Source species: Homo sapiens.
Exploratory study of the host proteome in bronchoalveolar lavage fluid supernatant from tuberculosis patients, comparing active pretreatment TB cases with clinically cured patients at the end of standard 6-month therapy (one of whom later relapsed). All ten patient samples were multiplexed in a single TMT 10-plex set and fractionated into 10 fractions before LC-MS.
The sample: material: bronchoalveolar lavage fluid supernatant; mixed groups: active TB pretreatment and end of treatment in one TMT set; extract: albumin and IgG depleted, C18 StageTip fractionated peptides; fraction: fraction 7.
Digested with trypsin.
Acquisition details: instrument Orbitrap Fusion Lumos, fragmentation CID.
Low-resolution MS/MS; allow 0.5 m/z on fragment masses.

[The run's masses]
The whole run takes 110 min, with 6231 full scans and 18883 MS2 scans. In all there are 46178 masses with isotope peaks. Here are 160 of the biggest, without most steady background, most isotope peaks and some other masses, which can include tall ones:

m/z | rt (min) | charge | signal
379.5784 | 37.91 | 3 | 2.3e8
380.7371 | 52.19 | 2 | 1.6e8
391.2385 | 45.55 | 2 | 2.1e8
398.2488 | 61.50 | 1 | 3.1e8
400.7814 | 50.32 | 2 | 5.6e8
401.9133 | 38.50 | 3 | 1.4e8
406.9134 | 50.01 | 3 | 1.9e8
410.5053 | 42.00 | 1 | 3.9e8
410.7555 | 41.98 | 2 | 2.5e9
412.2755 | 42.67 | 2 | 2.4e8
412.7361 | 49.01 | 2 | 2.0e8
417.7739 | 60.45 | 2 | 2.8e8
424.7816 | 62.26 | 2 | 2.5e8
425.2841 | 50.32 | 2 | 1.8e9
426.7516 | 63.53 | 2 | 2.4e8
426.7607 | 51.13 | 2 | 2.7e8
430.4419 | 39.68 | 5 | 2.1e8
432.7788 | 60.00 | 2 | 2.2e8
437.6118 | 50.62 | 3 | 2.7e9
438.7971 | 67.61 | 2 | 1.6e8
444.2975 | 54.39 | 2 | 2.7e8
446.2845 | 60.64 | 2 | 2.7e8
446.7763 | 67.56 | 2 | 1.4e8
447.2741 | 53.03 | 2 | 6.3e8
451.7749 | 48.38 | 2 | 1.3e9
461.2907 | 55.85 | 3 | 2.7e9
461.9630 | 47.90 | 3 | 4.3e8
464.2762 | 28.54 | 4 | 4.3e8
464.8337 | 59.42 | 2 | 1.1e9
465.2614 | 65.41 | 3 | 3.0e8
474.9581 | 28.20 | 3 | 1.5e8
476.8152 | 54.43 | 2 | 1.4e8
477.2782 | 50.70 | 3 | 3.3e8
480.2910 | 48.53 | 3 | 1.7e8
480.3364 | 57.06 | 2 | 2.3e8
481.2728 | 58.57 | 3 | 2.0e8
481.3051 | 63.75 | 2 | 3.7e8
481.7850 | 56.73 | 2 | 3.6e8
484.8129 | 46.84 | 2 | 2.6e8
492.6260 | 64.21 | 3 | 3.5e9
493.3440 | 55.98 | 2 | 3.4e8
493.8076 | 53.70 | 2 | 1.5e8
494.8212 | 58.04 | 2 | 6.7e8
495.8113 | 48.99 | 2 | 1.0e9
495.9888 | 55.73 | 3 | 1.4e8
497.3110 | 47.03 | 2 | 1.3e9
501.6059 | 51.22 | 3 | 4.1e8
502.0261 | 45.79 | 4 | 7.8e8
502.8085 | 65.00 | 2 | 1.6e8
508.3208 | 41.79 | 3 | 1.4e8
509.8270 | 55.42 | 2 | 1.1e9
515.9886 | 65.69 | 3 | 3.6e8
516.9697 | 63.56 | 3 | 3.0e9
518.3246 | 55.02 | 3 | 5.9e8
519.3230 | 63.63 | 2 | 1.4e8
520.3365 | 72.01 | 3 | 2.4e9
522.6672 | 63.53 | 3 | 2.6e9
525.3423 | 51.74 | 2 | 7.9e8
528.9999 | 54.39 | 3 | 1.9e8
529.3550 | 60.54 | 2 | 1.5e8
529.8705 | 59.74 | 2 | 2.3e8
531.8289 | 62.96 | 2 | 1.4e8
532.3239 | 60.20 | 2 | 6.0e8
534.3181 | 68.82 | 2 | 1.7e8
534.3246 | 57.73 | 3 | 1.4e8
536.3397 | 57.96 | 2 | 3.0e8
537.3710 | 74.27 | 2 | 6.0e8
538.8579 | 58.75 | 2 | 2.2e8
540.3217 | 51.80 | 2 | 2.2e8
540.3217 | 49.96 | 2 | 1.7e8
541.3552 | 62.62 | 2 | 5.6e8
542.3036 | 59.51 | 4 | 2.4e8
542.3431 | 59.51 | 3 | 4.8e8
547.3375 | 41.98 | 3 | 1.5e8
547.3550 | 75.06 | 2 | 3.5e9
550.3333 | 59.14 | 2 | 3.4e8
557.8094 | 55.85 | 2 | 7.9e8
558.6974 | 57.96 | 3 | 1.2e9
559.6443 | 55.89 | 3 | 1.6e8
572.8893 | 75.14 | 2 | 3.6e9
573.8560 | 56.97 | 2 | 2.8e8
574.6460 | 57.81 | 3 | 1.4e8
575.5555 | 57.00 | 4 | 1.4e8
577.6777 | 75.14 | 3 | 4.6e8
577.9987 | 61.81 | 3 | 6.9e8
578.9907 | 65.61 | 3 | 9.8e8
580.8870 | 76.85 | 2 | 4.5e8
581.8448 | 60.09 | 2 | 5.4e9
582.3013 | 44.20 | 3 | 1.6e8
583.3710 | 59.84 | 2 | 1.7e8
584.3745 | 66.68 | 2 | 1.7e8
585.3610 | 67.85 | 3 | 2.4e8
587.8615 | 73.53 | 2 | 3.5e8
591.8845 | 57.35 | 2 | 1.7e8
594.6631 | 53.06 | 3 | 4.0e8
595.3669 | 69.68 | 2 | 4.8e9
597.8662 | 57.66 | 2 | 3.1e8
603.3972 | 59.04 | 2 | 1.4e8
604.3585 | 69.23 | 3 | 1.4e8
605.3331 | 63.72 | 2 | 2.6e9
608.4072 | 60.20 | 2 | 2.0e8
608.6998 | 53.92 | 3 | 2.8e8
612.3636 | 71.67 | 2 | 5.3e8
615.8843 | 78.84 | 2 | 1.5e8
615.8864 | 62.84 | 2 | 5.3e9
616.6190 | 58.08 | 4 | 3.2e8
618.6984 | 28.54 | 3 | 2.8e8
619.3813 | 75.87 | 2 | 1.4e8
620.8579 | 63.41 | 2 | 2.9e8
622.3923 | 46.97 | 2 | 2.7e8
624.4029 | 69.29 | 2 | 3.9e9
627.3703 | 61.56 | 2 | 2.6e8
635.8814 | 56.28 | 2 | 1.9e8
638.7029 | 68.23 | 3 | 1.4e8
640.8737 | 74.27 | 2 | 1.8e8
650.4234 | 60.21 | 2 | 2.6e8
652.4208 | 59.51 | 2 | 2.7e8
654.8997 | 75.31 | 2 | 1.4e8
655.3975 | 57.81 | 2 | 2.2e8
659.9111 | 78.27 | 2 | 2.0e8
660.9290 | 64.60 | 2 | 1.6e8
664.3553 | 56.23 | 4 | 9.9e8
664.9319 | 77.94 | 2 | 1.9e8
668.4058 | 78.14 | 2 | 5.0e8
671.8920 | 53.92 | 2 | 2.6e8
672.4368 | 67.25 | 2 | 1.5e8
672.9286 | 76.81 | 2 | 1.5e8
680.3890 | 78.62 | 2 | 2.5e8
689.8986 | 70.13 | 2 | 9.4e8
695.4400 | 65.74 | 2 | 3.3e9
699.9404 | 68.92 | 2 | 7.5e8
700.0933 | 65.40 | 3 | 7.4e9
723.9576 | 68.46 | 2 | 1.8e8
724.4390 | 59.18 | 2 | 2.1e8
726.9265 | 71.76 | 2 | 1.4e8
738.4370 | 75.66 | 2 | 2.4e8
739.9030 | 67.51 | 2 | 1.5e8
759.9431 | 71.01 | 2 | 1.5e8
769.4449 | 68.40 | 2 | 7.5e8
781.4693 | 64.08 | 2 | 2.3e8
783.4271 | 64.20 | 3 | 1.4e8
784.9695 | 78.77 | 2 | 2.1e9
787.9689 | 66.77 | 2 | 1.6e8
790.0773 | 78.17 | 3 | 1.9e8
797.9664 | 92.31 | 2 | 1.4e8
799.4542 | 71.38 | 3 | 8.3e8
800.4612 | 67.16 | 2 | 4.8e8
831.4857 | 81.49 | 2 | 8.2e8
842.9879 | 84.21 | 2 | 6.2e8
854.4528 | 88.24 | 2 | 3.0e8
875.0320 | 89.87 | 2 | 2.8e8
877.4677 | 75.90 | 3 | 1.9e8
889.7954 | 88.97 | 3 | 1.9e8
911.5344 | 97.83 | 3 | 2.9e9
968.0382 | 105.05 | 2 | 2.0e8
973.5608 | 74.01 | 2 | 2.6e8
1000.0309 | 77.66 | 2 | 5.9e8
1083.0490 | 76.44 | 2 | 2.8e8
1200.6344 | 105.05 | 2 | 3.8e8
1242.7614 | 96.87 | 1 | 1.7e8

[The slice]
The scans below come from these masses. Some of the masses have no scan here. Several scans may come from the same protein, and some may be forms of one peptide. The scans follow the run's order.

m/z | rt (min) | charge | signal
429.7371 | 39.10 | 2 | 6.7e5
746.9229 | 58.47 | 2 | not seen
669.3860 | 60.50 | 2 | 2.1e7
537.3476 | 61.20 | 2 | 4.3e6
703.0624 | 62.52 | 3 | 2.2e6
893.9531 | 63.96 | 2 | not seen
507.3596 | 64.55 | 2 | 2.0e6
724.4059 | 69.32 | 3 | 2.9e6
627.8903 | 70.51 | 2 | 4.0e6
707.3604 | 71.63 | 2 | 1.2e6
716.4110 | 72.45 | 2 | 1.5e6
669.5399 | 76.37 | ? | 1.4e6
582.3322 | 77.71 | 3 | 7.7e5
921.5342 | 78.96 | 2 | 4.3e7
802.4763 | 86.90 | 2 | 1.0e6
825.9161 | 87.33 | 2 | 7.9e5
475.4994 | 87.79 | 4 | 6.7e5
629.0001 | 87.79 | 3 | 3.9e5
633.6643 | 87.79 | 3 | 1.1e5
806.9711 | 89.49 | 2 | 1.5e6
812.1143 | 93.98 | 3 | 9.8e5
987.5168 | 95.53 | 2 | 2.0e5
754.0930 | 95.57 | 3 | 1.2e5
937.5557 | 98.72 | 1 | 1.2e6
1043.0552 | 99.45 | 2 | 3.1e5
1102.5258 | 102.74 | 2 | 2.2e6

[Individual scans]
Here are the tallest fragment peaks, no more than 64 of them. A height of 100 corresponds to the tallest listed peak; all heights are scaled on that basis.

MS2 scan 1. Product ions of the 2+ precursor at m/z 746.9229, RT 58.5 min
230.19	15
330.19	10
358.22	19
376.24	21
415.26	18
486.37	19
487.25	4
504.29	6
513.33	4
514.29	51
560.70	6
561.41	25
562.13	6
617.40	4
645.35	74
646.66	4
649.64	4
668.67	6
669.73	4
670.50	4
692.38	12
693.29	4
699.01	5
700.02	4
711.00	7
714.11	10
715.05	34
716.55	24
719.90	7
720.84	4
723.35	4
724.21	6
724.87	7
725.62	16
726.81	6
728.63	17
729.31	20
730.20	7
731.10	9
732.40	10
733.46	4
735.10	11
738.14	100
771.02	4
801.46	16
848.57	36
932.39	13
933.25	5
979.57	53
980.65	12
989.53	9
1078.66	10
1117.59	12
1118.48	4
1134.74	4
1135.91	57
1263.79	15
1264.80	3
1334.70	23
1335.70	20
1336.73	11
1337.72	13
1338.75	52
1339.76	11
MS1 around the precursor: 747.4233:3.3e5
Best match: (tmt)-QGVMVGMGQK(tmt) (high)
From: Actin, cytoplasmic 2 (ACTG1, P63261) (or a close relative)
Annotation: 738.14 precursor-H2O^2+, 645.35 b4, 979.57 y7, 514.29 b3, 848.57 y6, 561.41 y3, 376.24 y1, 486.37 a3 or y2-H2O, 358.22 b1, 415.26 b2, 801.46 b6, 932.39 b7, 692.38 y4, 1117.59 b9, 980.65 y7 M+1, 1078.66 y8, 732.40 y5-NH3, 330.19 a1, 989.53 b8, 504.29 y2, 933.25 b7 M+1, 733.46 y5-NH3 M+1, 1118.48 b9 M+1, 617.40 a4, 693.29 y4 M+1

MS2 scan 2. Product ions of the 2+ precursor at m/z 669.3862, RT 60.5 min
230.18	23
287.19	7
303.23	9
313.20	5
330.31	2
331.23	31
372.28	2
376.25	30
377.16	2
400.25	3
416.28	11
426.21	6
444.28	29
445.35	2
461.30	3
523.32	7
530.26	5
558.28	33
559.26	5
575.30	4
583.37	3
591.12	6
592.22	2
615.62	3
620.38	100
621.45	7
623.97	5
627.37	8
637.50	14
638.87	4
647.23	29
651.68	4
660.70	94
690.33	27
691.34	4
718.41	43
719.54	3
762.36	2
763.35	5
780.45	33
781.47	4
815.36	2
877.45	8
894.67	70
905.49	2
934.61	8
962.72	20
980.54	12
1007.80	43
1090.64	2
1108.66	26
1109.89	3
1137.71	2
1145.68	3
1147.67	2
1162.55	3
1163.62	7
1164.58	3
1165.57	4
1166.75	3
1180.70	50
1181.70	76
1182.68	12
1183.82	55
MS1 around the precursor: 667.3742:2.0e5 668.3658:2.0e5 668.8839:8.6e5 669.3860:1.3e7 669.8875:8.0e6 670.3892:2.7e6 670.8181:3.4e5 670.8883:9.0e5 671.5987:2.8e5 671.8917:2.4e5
Best match: (tmt)-TINC(cam)PFK(tmt) (high)
From: Polymeric immunoglobulin receptor (PIGR, P01833)
Annotation: 620.38 y3, 660.70 precursor-H2O^2+, 894.67 y5, 718.41 b4, 1007.80 y6, 780.45 y4, 558.28 b3, 331.23 b1, 376.25 y1, 444.28 b2, 690.33 a4, 416.28 a2, 303.23 a1, 934.61 a6, 877.45 y5-NH3, 621.45 y3 M+1, 523.32 y2, 426.21 b2-H2O, 763.35 y4-NH3, 559.26 b3 M+1, 781.47 y4 M+1, 719.54 b4 M+1, 815.36 b5, 377.16 y1 M+1, 445.35 b2 M+1

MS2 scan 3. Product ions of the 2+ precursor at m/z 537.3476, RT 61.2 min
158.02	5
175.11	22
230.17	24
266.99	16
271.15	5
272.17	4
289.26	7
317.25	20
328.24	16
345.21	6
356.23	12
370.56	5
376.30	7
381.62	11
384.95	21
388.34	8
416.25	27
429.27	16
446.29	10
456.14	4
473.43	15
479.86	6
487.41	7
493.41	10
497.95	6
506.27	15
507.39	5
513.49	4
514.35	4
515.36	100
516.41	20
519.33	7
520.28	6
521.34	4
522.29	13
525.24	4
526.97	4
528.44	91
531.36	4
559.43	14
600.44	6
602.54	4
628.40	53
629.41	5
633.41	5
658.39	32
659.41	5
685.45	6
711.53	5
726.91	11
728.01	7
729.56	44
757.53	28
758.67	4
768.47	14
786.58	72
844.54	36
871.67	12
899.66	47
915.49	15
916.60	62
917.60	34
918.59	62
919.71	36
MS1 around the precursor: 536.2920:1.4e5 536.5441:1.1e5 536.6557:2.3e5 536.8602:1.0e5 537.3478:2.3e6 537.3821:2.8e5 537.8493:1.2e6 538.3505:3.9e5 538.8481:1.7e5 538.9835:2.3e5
Best match: (tmt)-SVVITGLR (high)
From: Polymeric immunoglobulin receptor (PIGR, P01833)
Annotation: 515.36 b3, 528.44 precursor-H2O^2+, 786.58 b6, 628.40 b4, 899.66 b7, 729.56 b5, 658.39 y6, 757.53 y7, 416.25 b2, 175.11 y1, 317.25 b1, 516.41 b3 M+1, 328.24 y3-NH3, 429.27 y4-NH3, 559.43 y5, 768.47 b6-H2O, 446.29 y4, 388.34 a2, 289.26 a1, 487.41 a3, 600.44 a4, 345.21 y3, 711.53 b5-H2O, 659.41 y6 M+1, 629.41 b4 M+1, 758.67 y7 M+1

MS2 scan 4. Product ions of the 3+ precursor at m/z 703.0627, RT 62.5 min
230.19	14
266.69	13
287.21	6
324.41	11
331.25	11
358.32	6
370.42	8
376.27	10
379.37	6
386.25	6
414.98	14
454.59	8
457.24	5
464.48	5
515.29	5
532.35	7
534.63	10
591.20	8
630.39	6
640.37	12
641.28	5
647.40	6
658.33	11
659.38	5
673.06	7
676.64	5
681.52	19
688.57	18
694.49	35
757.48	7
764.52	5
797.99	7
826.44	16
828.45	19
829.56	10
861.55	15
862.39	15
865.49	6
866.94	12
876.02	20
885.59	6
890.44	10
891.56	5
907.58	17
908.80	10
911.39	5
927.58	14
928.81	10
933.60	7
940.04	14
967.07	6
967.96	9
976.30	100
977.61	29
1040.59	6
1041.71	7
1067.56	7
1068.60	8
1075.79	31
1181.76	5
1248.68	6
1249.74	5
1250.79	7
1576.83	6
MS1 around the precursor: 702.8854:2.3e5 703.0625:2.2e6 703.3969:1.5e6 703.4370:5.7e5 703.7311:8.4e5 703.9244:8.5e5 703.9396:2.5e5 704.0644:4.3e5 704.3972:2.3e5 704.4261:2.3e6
Best match: (tmt)-GVAGGSVAVLC(cam)PYN(deam)RK(tmt) (high)
From: Polymeric immunoglobulin receptor (PIGR, P01833)
Annotation: 828.45 b8, 907.58 y5, 826.44 y13^2+, 861.55 y14^2+, 927.58 b9, 414.98 b8^2+, 266.69 y2^2+, 866.94 b15^2+, 658.33 b6, 324.41 y3^2+, 829.56 b8 M+1, 376.27 y1, 890.44 y5-NH3, 1067.56 y6, 757.48 b7, 532.35 y2, 647.40 y3, 287.21 b1, 386.25 b2, 1040.59 b10, 1576.83 y12-NH3, 464.48 b9^2+, 891.56 y5-NH3 M+1, 457.24 b3, 515.29 y2-NH3, 659.38 b6 M+1

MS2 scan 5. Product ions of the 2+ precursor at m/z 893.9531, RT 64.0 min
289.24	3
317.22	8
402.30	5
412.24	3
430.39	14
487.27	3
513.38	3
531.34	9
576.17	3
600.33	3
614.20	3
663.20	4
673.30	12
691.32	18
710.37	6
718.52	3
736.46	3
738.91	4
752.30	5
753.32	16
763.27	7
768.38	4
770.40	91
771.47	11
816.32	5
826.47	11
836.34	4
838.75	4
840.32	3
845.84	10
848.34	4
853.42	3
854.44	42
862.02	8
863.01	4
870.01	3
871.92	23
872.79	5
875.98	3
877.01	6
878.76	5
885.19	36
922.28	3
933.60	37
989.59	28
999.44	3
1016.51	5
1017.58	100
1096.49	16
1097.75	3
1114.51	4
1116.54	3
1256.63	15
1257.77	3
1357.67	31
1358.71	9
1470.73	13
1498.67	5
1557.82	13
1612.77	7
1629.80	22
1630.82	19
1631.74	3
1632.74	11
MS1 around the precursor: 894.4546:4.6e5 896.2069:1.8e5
Best match: (tmt)-SITC(cam)YYPPTSVNR (high)
From: Polymeric immunoglobulin receptor (PIGR, P01833)
Annotation: 1017.58 b6, 770.40 y7, 854.44 b5, 933.60 y8, 885.19 precursor-H2O^2+, 1357.67 y11, 989.59 a6, 691.32 b4, 1096.49 y9, 753.32 y7-NH3, 1256.63 y10, 430.39 b2, 1470.73 y12, 673.30 y6 or b4-H2O, 771.47 y7 M+1, 826.47 a5, 1358.71 y11 M+1, 531.34 b3, 317.22 b1, 1612.77 b12, 402.30 a2, 1498.67 b11, 836.34 b5-H2O, 1114.51 b7, 999.44 b6-H2O, 513.38 b3-H2O, 1257.77 y10 M+1, 412.24 b2-H2O

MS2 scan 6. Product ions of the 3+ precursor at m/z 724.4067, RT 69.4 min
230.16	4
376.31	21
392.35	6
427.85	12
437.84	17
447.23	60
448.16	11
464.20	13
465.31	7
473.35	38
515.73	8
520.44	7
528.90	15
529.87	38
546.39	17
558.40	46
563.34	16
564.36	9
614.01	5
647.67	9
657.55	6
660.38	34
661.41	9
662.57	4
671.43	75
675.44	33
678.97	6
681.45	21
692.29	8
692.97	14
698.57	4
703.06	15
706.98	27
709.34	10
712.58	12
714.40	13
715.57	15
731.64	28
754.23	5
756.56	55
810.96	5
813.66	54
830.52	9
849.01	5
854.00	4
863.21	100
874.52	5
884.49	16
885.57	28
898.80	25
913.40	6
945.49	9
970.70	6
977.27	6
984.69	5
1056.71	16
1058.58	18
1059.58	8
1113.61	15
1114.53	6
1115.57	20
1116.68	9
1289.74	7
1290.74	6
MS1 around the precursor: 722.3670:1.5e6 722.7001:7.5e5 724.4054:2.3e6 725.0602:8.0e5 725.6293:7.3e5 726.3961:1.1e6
Best match: (tmt)-VTFHC(cam)ALGPEVANVAK(tmt) (high)
From: Polymeric immunoglobulin receptor (PIGR, P01833)
Annotation: 863.21 b14^2+, 671.43 b10^2+, 447.23 y2, 756.56 b12^2+, 813.66 b13^2+, 558.40 b8^2+, 529.87 b7^2+, 473.35 b6^2+, 660.38 y4, 898.80 b15^2+, 376.31 y1, 1115.57 b8, 1058.58 b7, 546.39 y3, 437.84 b5^2+, 1056.71 y8, 528.90 y8^2+, 1113.61 y9, 714.40 b4, 448.16 y2 M+1, 661.41 y4 M+1, 945.49 b6, 830.52 y6, 1116.68 b8 M+1, 1059.58 b7 M+1, 1114.53 y9 M+1, 874.52 b5, 614.01 y10^2+, 854.00 b14-H2O^2+

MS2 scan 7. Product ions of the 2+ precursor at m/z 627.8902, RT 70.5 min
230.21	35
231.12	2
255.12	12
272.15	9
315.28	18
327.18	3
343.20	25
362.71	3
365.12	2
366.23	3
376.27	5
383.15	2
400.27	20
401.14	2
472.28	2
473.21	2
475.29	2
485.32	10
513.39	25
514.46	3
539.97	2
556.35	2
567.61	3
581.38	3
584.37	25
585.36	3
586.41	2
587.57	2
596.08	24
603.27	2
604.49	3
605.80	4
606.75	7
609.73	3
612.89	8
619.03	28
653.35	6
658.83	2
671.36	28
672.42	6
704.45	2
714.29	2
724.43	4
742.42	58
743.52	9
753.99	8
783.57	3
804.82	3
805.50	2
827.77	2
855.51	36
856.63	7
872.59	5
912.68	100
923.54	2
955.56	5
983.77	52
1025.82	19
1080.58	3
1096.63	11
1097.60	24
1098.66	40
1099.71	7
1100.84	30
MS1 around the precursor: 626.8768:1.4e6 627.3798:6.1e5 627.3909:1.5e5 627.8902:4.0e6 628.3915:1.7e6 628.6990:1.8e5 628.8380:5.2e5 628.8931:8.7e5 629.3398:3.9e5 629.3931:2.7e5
Best match: (tmt)-IGLASALQPR (high)
From: Mucin-4 (MUC4, Q99102)
Annotation: 912.68 y9, 742.42 y7, 983.77 b8, 855.51 y8, 619.03 precursor-H2O^2+, 671.36 y6, 513.39 b3 or y4, 343.20 b1, 584.37 y5 or b4, 400.27 y3 or b2, 315.28 a1, 255.12 y2-NH3, 485.32 a3, 743.52 y7 M+1, 272.15 y2, 856.63 y8 M+1, 672.42 y6 M+1, 955.56 a8, 1080.58 b9, 556.35 a4, 383.15 y3-NH3

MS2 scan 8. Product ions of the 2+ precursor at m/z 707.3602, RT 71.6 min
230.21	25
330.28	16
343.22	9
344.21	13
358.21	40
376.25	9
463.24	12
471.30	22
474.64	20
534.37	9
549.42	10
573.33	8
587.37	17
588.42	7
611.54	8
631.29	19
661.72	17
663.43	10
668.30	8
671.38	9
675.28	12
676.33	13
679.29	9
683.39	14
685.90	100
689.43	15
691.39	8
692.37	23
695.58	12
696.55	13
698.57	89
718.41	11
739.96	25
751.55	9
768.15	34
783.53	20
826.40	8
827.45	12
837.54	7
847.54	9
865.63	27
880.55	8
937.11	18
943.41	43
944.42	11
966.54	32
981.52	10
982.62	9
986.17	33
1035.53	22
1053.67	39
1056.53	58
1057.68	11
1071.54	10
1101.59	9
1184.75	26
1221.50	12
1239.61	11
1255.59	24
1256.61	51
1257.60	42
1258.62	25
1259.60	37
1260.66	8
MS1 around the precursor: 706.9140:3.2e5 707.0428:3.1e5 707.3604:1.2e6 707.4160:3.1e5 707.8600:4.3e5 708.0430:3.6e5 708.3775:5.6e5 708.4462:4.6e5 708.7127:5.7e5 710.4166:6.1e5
Best match: (tmt)-QLC(cam)SFTSWR (high)
From: Mucin-4 (MUC4, Q99102)
Annotation: 698.57 precursor-H2O^2+, 1056.53 y8, 943.41 y7, 358.21 b1, 1053.67 b7, 966.54 b6, 1035.53 b7-H2O, 471.30 b2, 783.53 y6, 631.29 b3, 330.28 a1, 344.21 y2-NH3, 1239.61 b8, 718.41 b4, 944.42 y7 M+1, 1057.68 y8 M+1, 549.42 y4, 343.22 y2-H2O, 847.54 b5-H2O, 837.54 a5

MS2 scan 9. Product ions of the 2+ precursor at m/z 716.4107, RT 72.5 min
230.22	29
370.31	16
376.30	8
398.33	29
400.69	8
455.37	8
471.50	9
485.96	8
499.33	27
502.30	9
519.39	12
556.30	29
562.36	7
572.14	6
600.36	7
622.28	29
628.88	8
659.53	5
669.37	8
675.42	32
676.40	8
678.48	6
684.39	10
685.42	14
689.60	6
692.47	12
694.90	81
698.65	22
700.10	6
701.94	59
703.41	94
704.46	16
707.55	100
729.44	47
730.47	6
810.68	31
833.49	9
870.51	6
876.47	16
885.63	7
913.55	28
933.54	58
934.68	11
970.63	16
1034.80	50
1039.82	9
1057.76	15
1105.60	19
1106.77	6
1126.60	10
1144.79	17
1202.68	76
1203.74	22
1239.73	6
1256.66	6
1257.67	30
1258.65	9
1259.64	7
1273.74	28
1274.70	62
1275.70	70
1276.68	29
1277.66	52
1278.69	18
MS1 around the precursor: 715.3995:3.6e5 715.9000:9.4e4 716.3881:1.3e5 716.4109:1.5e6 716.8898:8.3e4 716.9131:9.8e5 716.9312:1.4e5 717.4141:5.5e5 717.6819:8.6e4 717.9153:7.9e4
Best match: (tmt)-PATGFPLGSSLR (high)
From: Mucin-4 (MUC4, Q99102)
Annotation: 707.55 precursor-H2O^2+, 703.41 b5, 933.54 y9, 1034.80 y10, 729.44 y7, 675.42 a5, 1257.67 b11, 556.30 b4, 398.33 b2, 913.55 b7, 499.33 b3, 1105.60 y11, 876.47 y8, 704.46 b5 M+1, 370.31 a2, 970.63 b8, 685.42 b5-H2O, 519.39 y5, 934.68 y9 M+1, 1126.60 b10-H2O, 1258.65 b11 M+1, 502.30 y5-NH3, 885.63 a7, 1239.73 b11-H2O, 1106.77 y11 M+1, 730.47 y7 M+1

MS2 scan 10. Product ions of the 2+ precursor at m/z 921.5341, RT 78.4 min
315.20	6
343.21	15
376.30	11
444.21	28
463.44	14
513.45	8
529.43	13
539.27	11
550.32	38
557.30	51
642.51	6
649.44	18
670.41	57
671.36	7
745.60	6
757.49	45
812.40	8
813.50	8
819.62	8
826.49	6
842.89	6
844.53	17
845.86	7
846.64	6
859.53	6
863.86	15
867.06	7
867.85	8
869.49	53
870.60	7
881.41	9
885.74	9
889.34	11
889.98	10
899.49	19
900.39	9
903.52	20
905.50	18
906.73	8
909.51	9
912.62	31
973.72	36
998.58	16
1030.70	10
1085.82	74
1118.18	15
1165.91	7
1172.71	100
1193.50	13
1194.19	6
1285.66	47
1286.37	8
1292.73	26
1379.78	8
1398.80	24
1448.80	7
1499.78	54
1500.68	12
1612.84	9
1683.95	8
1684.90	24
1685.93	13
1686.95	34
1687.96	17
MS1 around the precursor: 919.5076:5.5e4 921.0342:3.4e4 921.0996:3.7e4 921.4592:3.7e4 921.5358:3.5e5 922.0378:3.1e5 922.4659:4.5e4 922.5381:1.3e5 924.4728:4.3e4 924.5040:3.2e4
Best match: (tmt)-ITLISSEGYVSSK(tmt) (high)
From: Polymeric immunoglobulin receptor (PIGR, P01833)
Annotation: 1172.71 y9, 670.41 b4, 1499.78 y12, 869.49 y6, 557.30 b3, 1285.66 y10, 757.49 b5, 550.32 y3, 973.72 b7, 912.62 precursor-H2O^2+, 444.21 b2, 1292.73 b10, 1398.80 y11, 649.44 y4, 844.53 b6, 998.58 y7, 343.21 b1, 463.44 y2, 529.43 a3, 1500.68 y12 M+1, 539.27 b3-H2O, 376.30 y1, 1030.70 b8, 1379.78 b11, 812.40 y5, 1448.80 b12-H2O, 870.60 y6 M+1, 671.36 b4 M+1, 315.20 a1, 642.51 a4, 826.49 b6-H2O

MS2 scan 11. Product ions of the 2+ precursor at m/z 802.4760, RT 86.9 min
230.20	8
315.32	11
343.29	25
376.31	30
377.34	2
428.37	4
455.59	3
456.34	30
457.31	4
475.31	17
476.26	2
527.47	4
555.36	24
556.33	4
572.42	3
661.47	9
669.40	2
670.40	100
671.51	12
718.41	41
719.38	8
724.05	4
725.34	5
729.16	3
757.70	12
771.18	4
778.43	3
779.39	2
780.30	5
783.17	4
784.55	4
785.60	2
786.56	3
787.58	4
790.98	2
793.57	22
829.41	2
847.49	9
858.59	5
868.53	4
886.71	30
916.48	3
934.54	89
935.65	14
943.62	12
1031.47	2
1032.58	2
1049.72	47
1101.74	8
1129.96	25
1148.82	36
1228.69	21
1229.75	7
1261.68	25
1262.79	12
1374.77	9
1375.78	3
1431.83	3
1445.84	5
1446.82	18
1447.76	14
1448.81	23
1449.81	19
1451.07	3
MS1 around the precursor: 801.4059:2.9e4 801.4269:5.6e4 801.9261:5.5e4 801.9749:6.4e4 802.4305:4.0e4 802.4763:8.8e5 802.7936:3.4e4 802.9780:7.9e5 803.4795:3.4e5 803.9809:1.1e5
Best match: (tmt)-LLVDSEGWVK(tmt) (high)
From: Polymeric immunoglobulin receptor (PIGR, P01833)
Annotation: 670.40 b4, 934.54 y6, 1049.72 y7, 718.41 y4, 1148.82 y8, 886.71 b6, 376.31 y1, 456.34 b2, 343.29 b1, 1261.68 y9, 555.36 b3, 793.57 precursor-H2O^2+, 1228.69 b9, 475.31 y2, 935.65 y6 M+1, 757.70 b5, 671.51 b4 M+1, 1262.79 y9 M+1, 943.62 b7, 315.32 a1, 847.49 y5, 661.47 y3, 719.38 y4 M+1, 1101.74 a8, 1229.75 b9 M+1, 858.59 a6, 868.53 b6-H2O, 428.37 a2, 556.33 b3 M+1, 527.47 a3, 916.48 y6-H2O, 829.41 y5-H2O, 377.34 y1 M+1, 1032.58 y7-NH3, 1031.47 y7-H2O, 476.26 y2 M+1

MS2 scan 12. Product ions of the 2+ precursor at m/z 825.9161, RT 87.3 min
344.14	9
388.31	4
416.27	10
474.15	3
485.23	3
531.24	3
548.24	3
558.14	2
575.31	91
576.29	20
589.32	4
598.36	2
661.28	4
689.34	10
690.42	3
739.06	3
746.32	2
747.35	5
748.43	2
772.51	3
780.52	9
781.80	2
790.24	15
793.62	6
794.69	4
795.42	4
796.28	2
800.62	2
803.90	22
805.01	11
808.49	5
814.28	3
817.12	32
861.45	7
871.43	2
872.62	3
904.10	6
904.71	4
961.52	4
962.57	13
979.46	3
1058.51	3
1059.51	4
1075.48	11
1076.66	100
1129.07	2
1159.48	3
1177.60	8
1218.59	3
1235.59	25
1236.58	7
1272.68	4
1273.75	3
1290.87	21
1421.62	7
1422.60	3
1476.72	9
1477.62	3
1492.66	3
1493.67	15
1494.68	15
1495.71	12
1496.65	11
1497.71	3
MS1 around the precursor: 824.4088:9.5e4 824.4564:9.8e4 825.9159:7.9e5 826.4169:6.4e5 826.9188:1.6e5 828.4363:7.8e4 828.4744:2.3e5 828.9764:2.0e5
Best match: (tmt)-WC(cam)LTNGDTLWR (high)
From: Polymeric immunoglobulin receptor (PIGR, P01833)
Annotation: 1076.66 b7, 575.31 y4, 817.12 precursor-H2O^2+, 1235.59 y10, 576.29 b2, 790.24 b4, 962.57 y8, 1075.48 y9, 416.27 b1, 689.34 b3, 344.14 y2-NH3, 1476.72 b10, 1177.60 b8, 1236.58 y10 M+1, 861.45 y7, 747.35 y6, 1272.68 b9-H2O, 388.31 a1, 961.52 b6, 1059.51 b7-NH3, 661.28 a3, 1218.59 y10-NH3, 548.24 a2, 1159.48 b8-H2O, 772.51 b4-H2O, 1477.62 b10 M+1, 474.15 y3, 748.43 y6 M+1

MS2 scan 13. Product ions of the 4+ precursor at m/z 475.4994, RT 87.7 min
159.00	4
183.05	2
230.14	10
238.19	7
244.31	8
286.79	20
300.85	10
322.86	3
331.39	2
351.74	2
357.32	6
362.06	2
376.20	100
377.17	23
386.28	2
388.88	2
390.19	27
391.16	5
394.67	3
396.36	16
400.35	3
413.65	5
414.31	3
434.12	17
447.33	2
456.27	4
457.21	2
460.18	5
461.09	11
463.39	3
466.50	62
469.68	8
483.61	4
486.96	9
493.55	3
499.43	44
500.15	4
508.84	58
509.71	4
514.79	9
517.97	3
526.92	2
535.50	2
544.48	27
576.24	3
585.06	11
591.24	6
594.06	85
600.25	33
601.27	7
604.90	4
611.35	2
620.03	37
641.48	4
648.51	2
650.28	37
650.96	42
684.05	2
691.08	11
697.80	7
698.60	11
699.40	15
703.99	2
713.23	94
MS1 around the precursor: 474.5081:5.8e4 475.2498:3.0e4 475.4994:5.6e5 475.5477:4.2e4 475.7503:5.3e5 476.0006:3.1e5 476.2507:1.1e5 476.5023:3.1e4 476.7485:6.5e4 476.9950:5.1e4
Best match: (tmt)-C(cam)PLLVDSEGWVK(tmt) with a calcium ion in place of two protons (+37.947 Da) (unlocalised) (fairly high)
From: Polymeric immunoglobulin receptor (PIGR, P01833)
Annotation: 376.20 y1, 713.23 b4 or b10^2+, 594.06 y8^2+, 650.28 y9^2+, 620.03 b9^2+, 600.25 b3, 390.19 b1, 544.48 y7^2+, 377.17 y1 M+1, 300.85 b3^2+, 486.96 b2, 244.31 b2^2+, 601.27 b3 M+1, 391.16 b1 M+1, 159.00 W immonium, 362.06 a1

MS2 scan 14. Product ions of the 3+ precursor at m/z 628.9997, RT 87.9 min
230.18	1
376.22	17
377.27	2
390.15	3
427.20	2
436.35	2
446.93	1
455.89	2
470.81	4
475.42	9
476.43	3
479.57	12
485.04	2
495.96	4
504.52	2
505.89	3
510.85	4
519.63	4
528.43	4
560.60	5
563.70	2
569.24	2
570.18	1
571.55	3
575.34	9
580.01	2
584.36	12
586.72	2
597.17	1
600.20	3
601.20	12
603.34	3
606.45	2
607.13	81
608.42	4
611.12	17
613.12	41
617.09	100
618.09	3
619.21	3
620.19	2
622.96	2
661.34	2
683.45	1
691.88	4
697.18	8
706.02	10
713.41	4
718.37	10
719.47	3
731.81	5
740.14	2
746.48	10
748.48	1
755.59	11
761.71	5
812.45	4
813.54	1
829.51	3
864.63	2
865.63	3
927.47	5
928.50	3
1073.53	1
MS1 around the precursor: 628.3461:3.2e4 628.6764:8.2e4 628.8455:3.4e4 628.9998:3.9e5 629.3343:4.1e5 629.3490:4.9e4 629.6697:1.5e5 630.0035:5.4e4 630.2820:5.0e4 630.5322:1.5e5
Best match: (tmt)-C(cam)PLLVDSEGWVK(tmt) plus an aluminium ion in place of three protons (+23.958 Da), site not determined (low)
From: Polymeric immunoglobulin receptor (PIGR, P01833), if the peptide is right
Annotation: 613.12 b9^2+, 376.22 y1, 584.36 b8^2+, 479.57 y6^2+, 755.59 b11^2+, 718.37 y4, 706.02 b10^2+, 746.48 b11-H2O^2+, 575.34 b8-H2O^2+, 475.42 y2, 697.18 b10-H2O^2+ or b10-NH3^2+, 927.47 b6, 713.41 b4, 812.45 b5, 719.47 y4 M+1, 476.43 y2 M+1, 928.50 b6 M+1, 390.15 b1, 600.20 b3, 661.34 y3, 377.27 y1 M+1, 813.54 b5 M+1, 1073.53 y7

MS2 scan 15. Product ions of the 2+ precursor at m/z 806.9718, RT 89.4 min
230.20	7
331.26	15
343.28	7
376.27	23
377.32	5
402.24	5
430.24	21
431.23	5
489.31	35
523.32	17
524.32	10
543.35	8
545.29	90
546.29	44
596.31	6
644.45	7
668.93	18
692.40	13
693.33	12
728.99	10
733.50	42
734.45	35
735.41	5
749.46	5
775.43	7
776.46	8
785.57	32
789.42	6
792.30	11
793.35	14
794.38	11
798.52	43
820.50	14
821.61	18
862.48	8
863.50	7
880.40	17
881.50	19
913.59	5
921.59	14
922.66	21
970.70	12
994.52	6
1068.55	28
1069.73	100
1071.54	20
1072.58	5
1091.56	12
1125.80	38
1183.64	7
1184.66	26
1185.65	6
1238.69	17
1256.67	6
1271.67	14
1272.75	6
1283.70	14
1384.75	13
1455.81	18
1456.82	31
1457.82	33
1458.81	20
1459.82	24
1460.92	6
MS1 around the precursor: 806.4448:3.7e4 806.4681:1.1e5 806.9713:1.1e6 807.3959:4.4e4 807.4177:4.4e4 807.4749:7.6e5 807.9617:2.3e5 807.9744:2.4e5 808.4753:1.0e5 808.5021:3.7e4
Best match: (tmt)-TVDFTSPLFK(tmt) (high)
From: Mucin-4 (MUC4, Q99102)
Annotation: 545.29 b3, 733.50 y4, 1068.55 y7, 376.27 y1, 430.24 b2, 523.32 y2, 880.40 b6, 331.26 b1, 793.35 b5, 921.59 y6, 820.50 y5, 692.40 b4, 862.48 b6-H2O, 1183.64 y8, 775.43 b5-H2O, 431.23 b2 M+1, 377.32 y1 M+1, 402.24 a2

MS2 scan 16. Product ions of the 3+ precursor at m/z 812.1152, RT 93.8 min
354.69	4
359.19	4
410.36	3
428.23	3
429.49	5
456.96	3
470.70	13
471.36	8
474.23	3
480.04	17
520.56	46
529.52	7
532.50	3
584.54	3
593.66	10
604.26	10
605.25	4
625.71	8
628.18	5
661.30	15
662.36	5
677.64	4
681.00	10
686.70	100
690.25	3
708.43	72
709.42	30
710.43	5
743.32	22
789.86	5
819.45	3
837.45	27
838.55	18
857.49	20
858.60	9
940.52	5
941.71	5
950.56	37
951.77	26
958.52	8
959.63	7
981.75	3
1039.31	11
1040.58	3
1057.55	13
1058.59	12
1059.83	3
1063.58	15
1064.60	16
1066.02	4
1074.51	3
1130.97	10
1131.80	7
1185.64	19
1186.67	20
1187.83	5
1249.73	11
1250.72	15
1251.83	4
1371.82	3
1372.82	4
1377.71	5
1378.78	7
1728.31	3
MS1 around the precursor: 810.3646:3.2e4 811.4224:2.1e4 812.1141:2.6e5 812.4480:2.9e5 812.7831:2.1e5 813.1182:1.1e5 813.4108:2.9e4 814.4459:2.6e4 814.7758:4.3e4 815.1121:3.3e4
Best match: (tmt)-SSSLGPVTVQWLLEPHDAIR (high)
From: Mucin-4 (MUC4, Q99102)
Annotation: 686.70 b11^2+, 708.43 y6, 950.56 y8, 709.42 y6 M+1, 837.45 y7, 743.32 b12^2+, 857.49 b7, 1185.64 b10, 838.55 y7 M+1, 480.04 b8^2+, 661.30 b5, 1063.58 y9, 1057.55 b9, 1249.73 y10, 604.26 b4, 593.66 b10^2+, 1130.97 b19^2+, 858.60 b7 M+1, 958.52 b8, 662.36 b5 M+1, 1377.71 y11, 940.52 b8-H2O, 354.69 y6^2+, 359.19 y3, 605.25 b4 M+1, 584.54 b10-H2O^2+, 474.23 y4, 819.45 y7-H2O, 690.25 y6-H2O, 1371.82 b11, 532.50 y9^2+

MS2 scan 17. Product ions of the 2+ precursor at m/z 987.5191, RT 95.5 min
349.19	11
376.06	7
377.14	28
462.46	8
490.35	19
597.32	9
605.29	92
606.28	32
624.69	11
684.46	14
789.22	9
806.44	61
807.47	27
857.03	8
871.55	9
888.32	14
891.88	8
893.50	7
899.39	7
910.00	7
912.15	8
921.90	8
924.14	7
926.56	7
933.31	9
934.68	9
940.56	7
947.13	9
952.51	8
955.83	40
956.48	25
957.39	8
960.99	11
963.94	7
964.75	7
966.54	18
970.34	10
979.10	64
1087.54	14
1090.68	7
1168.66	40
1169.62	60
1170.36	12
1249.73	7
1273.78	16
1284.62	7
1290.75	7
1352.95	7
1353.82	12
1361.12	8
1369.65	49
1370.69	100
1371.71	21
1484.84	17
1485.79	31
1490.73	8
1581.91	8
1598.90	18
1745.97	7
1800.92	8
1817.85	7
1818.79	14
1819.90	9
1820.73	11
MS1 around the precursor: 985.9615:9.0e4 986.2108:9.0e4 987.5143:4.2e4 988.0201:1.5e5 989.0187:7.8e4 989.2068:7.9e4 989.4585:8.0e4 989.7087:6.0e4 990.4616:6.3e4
Best match: none found

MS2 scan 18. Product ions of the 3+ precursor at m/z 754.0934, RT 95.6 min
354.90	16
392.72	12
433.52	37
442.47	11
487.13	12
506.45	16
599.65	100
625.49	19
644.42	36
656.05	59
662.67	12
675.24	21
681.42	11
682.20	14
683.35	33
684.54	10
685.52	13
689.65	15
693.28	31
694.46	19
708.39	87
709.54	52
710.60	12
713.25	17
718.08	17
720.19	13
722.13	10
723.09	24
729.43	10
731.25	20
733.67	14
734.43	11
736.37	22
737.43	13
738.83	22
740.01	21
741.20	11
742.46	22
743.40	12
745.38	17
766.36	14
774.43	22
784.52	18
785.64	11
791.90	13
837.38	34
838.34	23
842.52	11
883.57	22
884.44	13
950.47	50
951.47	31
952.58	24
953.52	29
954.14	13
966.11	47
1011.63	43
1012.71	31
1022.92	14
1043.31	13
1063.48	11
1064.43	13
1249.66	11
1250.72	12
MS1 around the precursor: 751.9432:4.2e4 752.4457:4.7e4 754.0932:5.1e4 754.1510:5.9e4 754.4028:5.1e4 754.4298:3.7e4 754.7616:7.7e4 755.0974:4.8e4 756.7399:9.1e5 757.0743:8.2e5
Relative to scan 16, this peptide measures about 174.07 Da lighter. Shared peaks include that scan's y6, y7, y8, y9 and y10. Moved by the same mass, divided by the ion's charge: scan 16's b7 to 683.35 (b5 here), b8 to 784.52 (b6 here), b9 to 883.57 (b7 here), b10 to 1011.63 (b8 here), b11^2+ to 599.65 (b9^2+ here).
Best match: (tmt)-SLGPVTVQWLLEPHDAIR (high)
From: Mucin-4 (MUC4, Q99102)
Annotation: 599.65 b9^2+, 708.39 y6, 656.05 b10^2+, 709.54 y6 M+1, 950.47 y8, 1011.63 b8, 837.38 y7, 683.35 b5, 1012.71 b8 M+1, 838.34 y7 M+1, 883.57 b7, 738.83 y12^2+, 625.49 y10^2+, 784.52 b6, 689.65 y11^2+, 884.44 b7 M+1, 1249.66 y10, 1063.48 y9, 785.64 b6 M+1, 684.54 b5 M+1

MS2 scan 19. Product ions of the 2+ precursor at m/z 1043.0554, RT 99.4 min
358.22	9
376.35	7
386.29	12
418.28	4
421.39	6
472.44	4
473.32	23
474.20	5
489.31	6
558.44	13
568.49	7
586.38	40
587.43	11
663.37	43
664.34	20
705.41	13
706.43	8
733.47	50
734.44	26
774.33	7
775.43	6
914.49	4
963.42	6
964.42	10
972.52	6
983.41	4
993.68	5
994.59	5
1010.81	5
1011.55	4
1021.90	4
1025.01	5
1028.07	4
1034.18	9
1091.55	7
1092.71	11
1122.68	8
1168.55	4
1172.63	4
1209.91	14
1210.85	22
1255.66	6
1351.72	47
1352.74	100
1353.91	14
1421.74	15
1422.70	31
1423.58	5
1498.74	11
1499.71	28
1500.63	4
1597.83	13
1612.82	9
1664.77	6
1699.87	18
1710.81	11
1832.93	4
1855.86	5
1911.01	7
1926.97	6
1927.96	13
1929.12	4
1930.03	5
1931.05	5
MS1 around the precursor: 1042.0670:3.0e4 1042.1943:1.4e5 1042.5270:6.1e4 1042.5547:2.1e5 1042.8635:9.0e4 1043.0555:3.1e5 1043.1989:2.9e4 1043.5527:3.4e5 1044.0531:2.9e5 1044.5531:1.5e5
Best match: (tmt)-GVSLFPYGAGAGDLEFVR via the M+1 peak (high)
From: Mucin-4 (MUC4, Q99102)
Annotation: 733.47 b5, 1351.72 y13, 663.37 y5, 586.38 b4, 734.44 b5 M+1, 473.32 b3, 664.34 y5 M+1, 1421.74 b13, 705.41 a5, 558.44 a4, 386.29 b2, 587.43 b4 M+1, 1498.74 y14, 358.22 a2, 1091.55 y11, 568.49 b4-H2O, 963.42 y9, 421.39 y3, 993.68 b7, 474.20 b3 M+1

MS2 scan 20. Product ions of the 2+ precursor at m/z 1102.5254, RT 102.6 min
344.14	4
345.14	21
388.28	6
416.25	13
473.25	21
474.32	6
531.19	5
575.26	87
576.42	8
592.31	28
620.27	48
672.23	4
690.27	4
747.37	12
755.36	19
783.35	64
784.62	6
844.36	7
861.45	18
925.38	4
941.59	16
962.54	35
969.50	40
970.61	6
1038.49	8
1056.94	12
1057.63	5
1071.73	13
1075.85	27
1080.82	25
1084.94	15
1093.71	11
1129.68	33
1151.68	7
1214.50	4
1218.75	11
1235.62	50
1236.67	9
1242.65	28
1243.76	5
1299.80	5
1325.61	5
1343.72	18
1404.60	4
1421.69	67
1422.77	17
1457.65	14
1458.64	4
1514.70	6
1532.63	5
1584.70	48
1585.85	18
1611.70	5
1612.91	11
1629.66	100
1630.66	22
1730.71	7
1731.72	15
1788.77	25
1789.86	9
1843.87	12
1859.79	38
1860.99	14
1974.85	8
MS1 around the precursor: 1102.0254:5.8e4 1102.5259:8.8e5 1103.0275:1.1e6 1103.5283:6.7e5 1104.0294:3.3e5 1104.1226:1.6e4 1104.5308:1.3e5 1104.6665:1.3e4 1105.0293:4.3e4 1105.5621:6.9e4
Compared with scan 12, this peptide measures about 553.22 Da heavier. Recurring here: that scan's y4, y6, y7, y8, y9 and y10. Moved by the same mass: scan 12's b1 to 969.50 (b6 here), b2 to 1129.68 (b7 here), b3 to 1242.65 (b8 here), b4 to 1343.72 (b9 here), b6 to 1514.70 (b11 here).
Best match: (tmt)-DAGFYWC(cam)LTNGDTLWR (high)
From: Polymeric immunoglobulin receptor (PIGR, P01833)
Annotation: 1629.66 b12, 575.26 y4, 1421.69 y11, 783.35 b5, 1235.62 y10, 1584.70 y12, 620.27 b4, 969.50 b6, 1859.79 y15, 962.54 y8, 1129.68 b7, 592.31 a4, 1242.65 b8, 1075.85 y9, 1788.77 y14, 1630.66 b12 M+1, 345.14 b1, 473.25 b3, 755.36 a5, 861.45 y7, 1585.85 y12 M+1, 1343.72 b9, 1422.77 y11 M+1, 941.59 a6, 1731.72 y13, 1457.65 b10, 1860.99 y15 M+1, 416.25 b2, 1843.87 b14, 747.37 y6, 1093.71 precursor-H2O^2+, 1236.67 y10 M+1, 1789.86 y14 M+1, 576.42 y4 M+1, 1730.71 b13, 844.36 y7-NH3, 1514.70 b11, 388.28 a2, 970.61 b6 M+1, 1057.63 y9-H2O, 1243.76 b8 M+1, 1325.61 b9-H2O, 1611.70 b12-H2O, 1458.64 b10 M+1, 1404.60 y11-NH3, 672.23 y5-H2O, 344.14 y2-NH3, 1214.50 a8, 690.27 y5

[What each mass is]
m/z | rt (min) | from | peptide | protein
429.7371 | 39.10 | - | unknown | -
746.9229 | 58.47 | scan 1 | (tmt)-QGVMVGMGQK(tmt) | ACTG1 (or a close relative)
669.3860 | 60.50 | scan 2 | (tmt)-TINC(cam)PFK(tmt) | PIGR
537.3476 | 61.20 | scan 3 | (tmt)-SVVITGLR | PIGR
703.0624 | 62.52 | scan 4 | (tmt)-GVAGGSVAVLC(cam)PYN(deam)RK(tmt) | PIGR
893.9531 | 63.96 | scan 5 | (tmt)-SITC(cam)YYPPTSVNR | PIGR
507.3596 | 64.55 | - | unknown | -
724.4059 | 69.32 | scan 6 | (tmt)-VTFHC(cam)ALGPEVANVAK(tmt) | PIGR
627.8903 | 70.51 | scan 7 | (tmt)-IGLASALQPR | MUC4
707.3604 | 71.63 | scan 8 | (tmt)-QLC(cam)SFTSWR | MUC4
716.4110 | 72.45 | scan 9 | (tmt)-PATGFPLGSSLR | MUC4
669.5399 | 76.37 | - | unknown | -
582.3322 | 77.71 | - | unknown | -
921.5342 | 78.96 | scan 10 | (tmt)-ITLISSEGYVSSK(tmt) | PIGR
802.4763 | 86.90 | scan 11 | (tmt)-LLVDSEGWVK(tmt) | PIGR
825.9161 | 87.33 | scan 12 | (tmt)-WC(cam)LTNGDTLWR | PIGR
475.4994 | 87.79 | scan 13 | (tmt)-C(cam)PLLVDSEGWVK(tmt) with a calcium ion in place of two protons (+37.947 Da); the site is not settled | PIGR
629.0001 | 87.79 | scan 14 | (tmt)-C(cam)PLLVDSEGWVK(tmt) + an aluminium ion in place of three protons (+23.958 Da) (site open) (only a guess) | PIGR, if the peptide is right
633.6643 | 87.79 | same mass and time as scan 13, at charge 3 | (tmt)-C(cam)PLLVDSEGWVK(tmt) with a calcium ion in place of two protons (+37.947 Da); the site is not settled | PIGR
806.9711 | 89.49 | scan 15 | (tmt)-TVDFTSPLFK(tmt) | MUC4
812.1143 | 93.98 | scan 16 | (tmt)-SSSLGPVTVQWLLEPHDAIR | MUC4
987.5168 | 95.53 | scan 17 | unknown | -
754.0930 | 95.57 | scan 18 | (tmt)-SLGPVTVQWLLEPHDAIR | MUC4
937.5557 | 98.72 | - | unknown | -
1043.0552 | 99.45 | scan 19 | (tmt)-GVSLFPYGAGAGDLEFVR via the M+1 peak | MUC4
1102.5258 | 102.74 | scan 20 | (tmt)-DAGFYWC(cam)LTNGDTLWR | PIGR

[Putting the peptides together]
- Scans 2, 3, 4, 5, 6, 10, 11, 12, 13 and 20: 10 peptides of Polymeric immunoglobulin receptor (PIGR, P01833). These scans cover residues 37-49, 65-77, 149-155, 253-268, 309-316, 361-376, 395-406 and 435-450 of its 764 residues. Scan 14 may belong here too.
- Scans 7, 8, 9, 15, 16, 18 and 19: 7 peptides of Mucin-4 (MUC4, Q99102). These scans cover residues 4315-4332, 4334-4355, 4608-4616, 4744-4763 and 5021-5030 of its 5412 residues.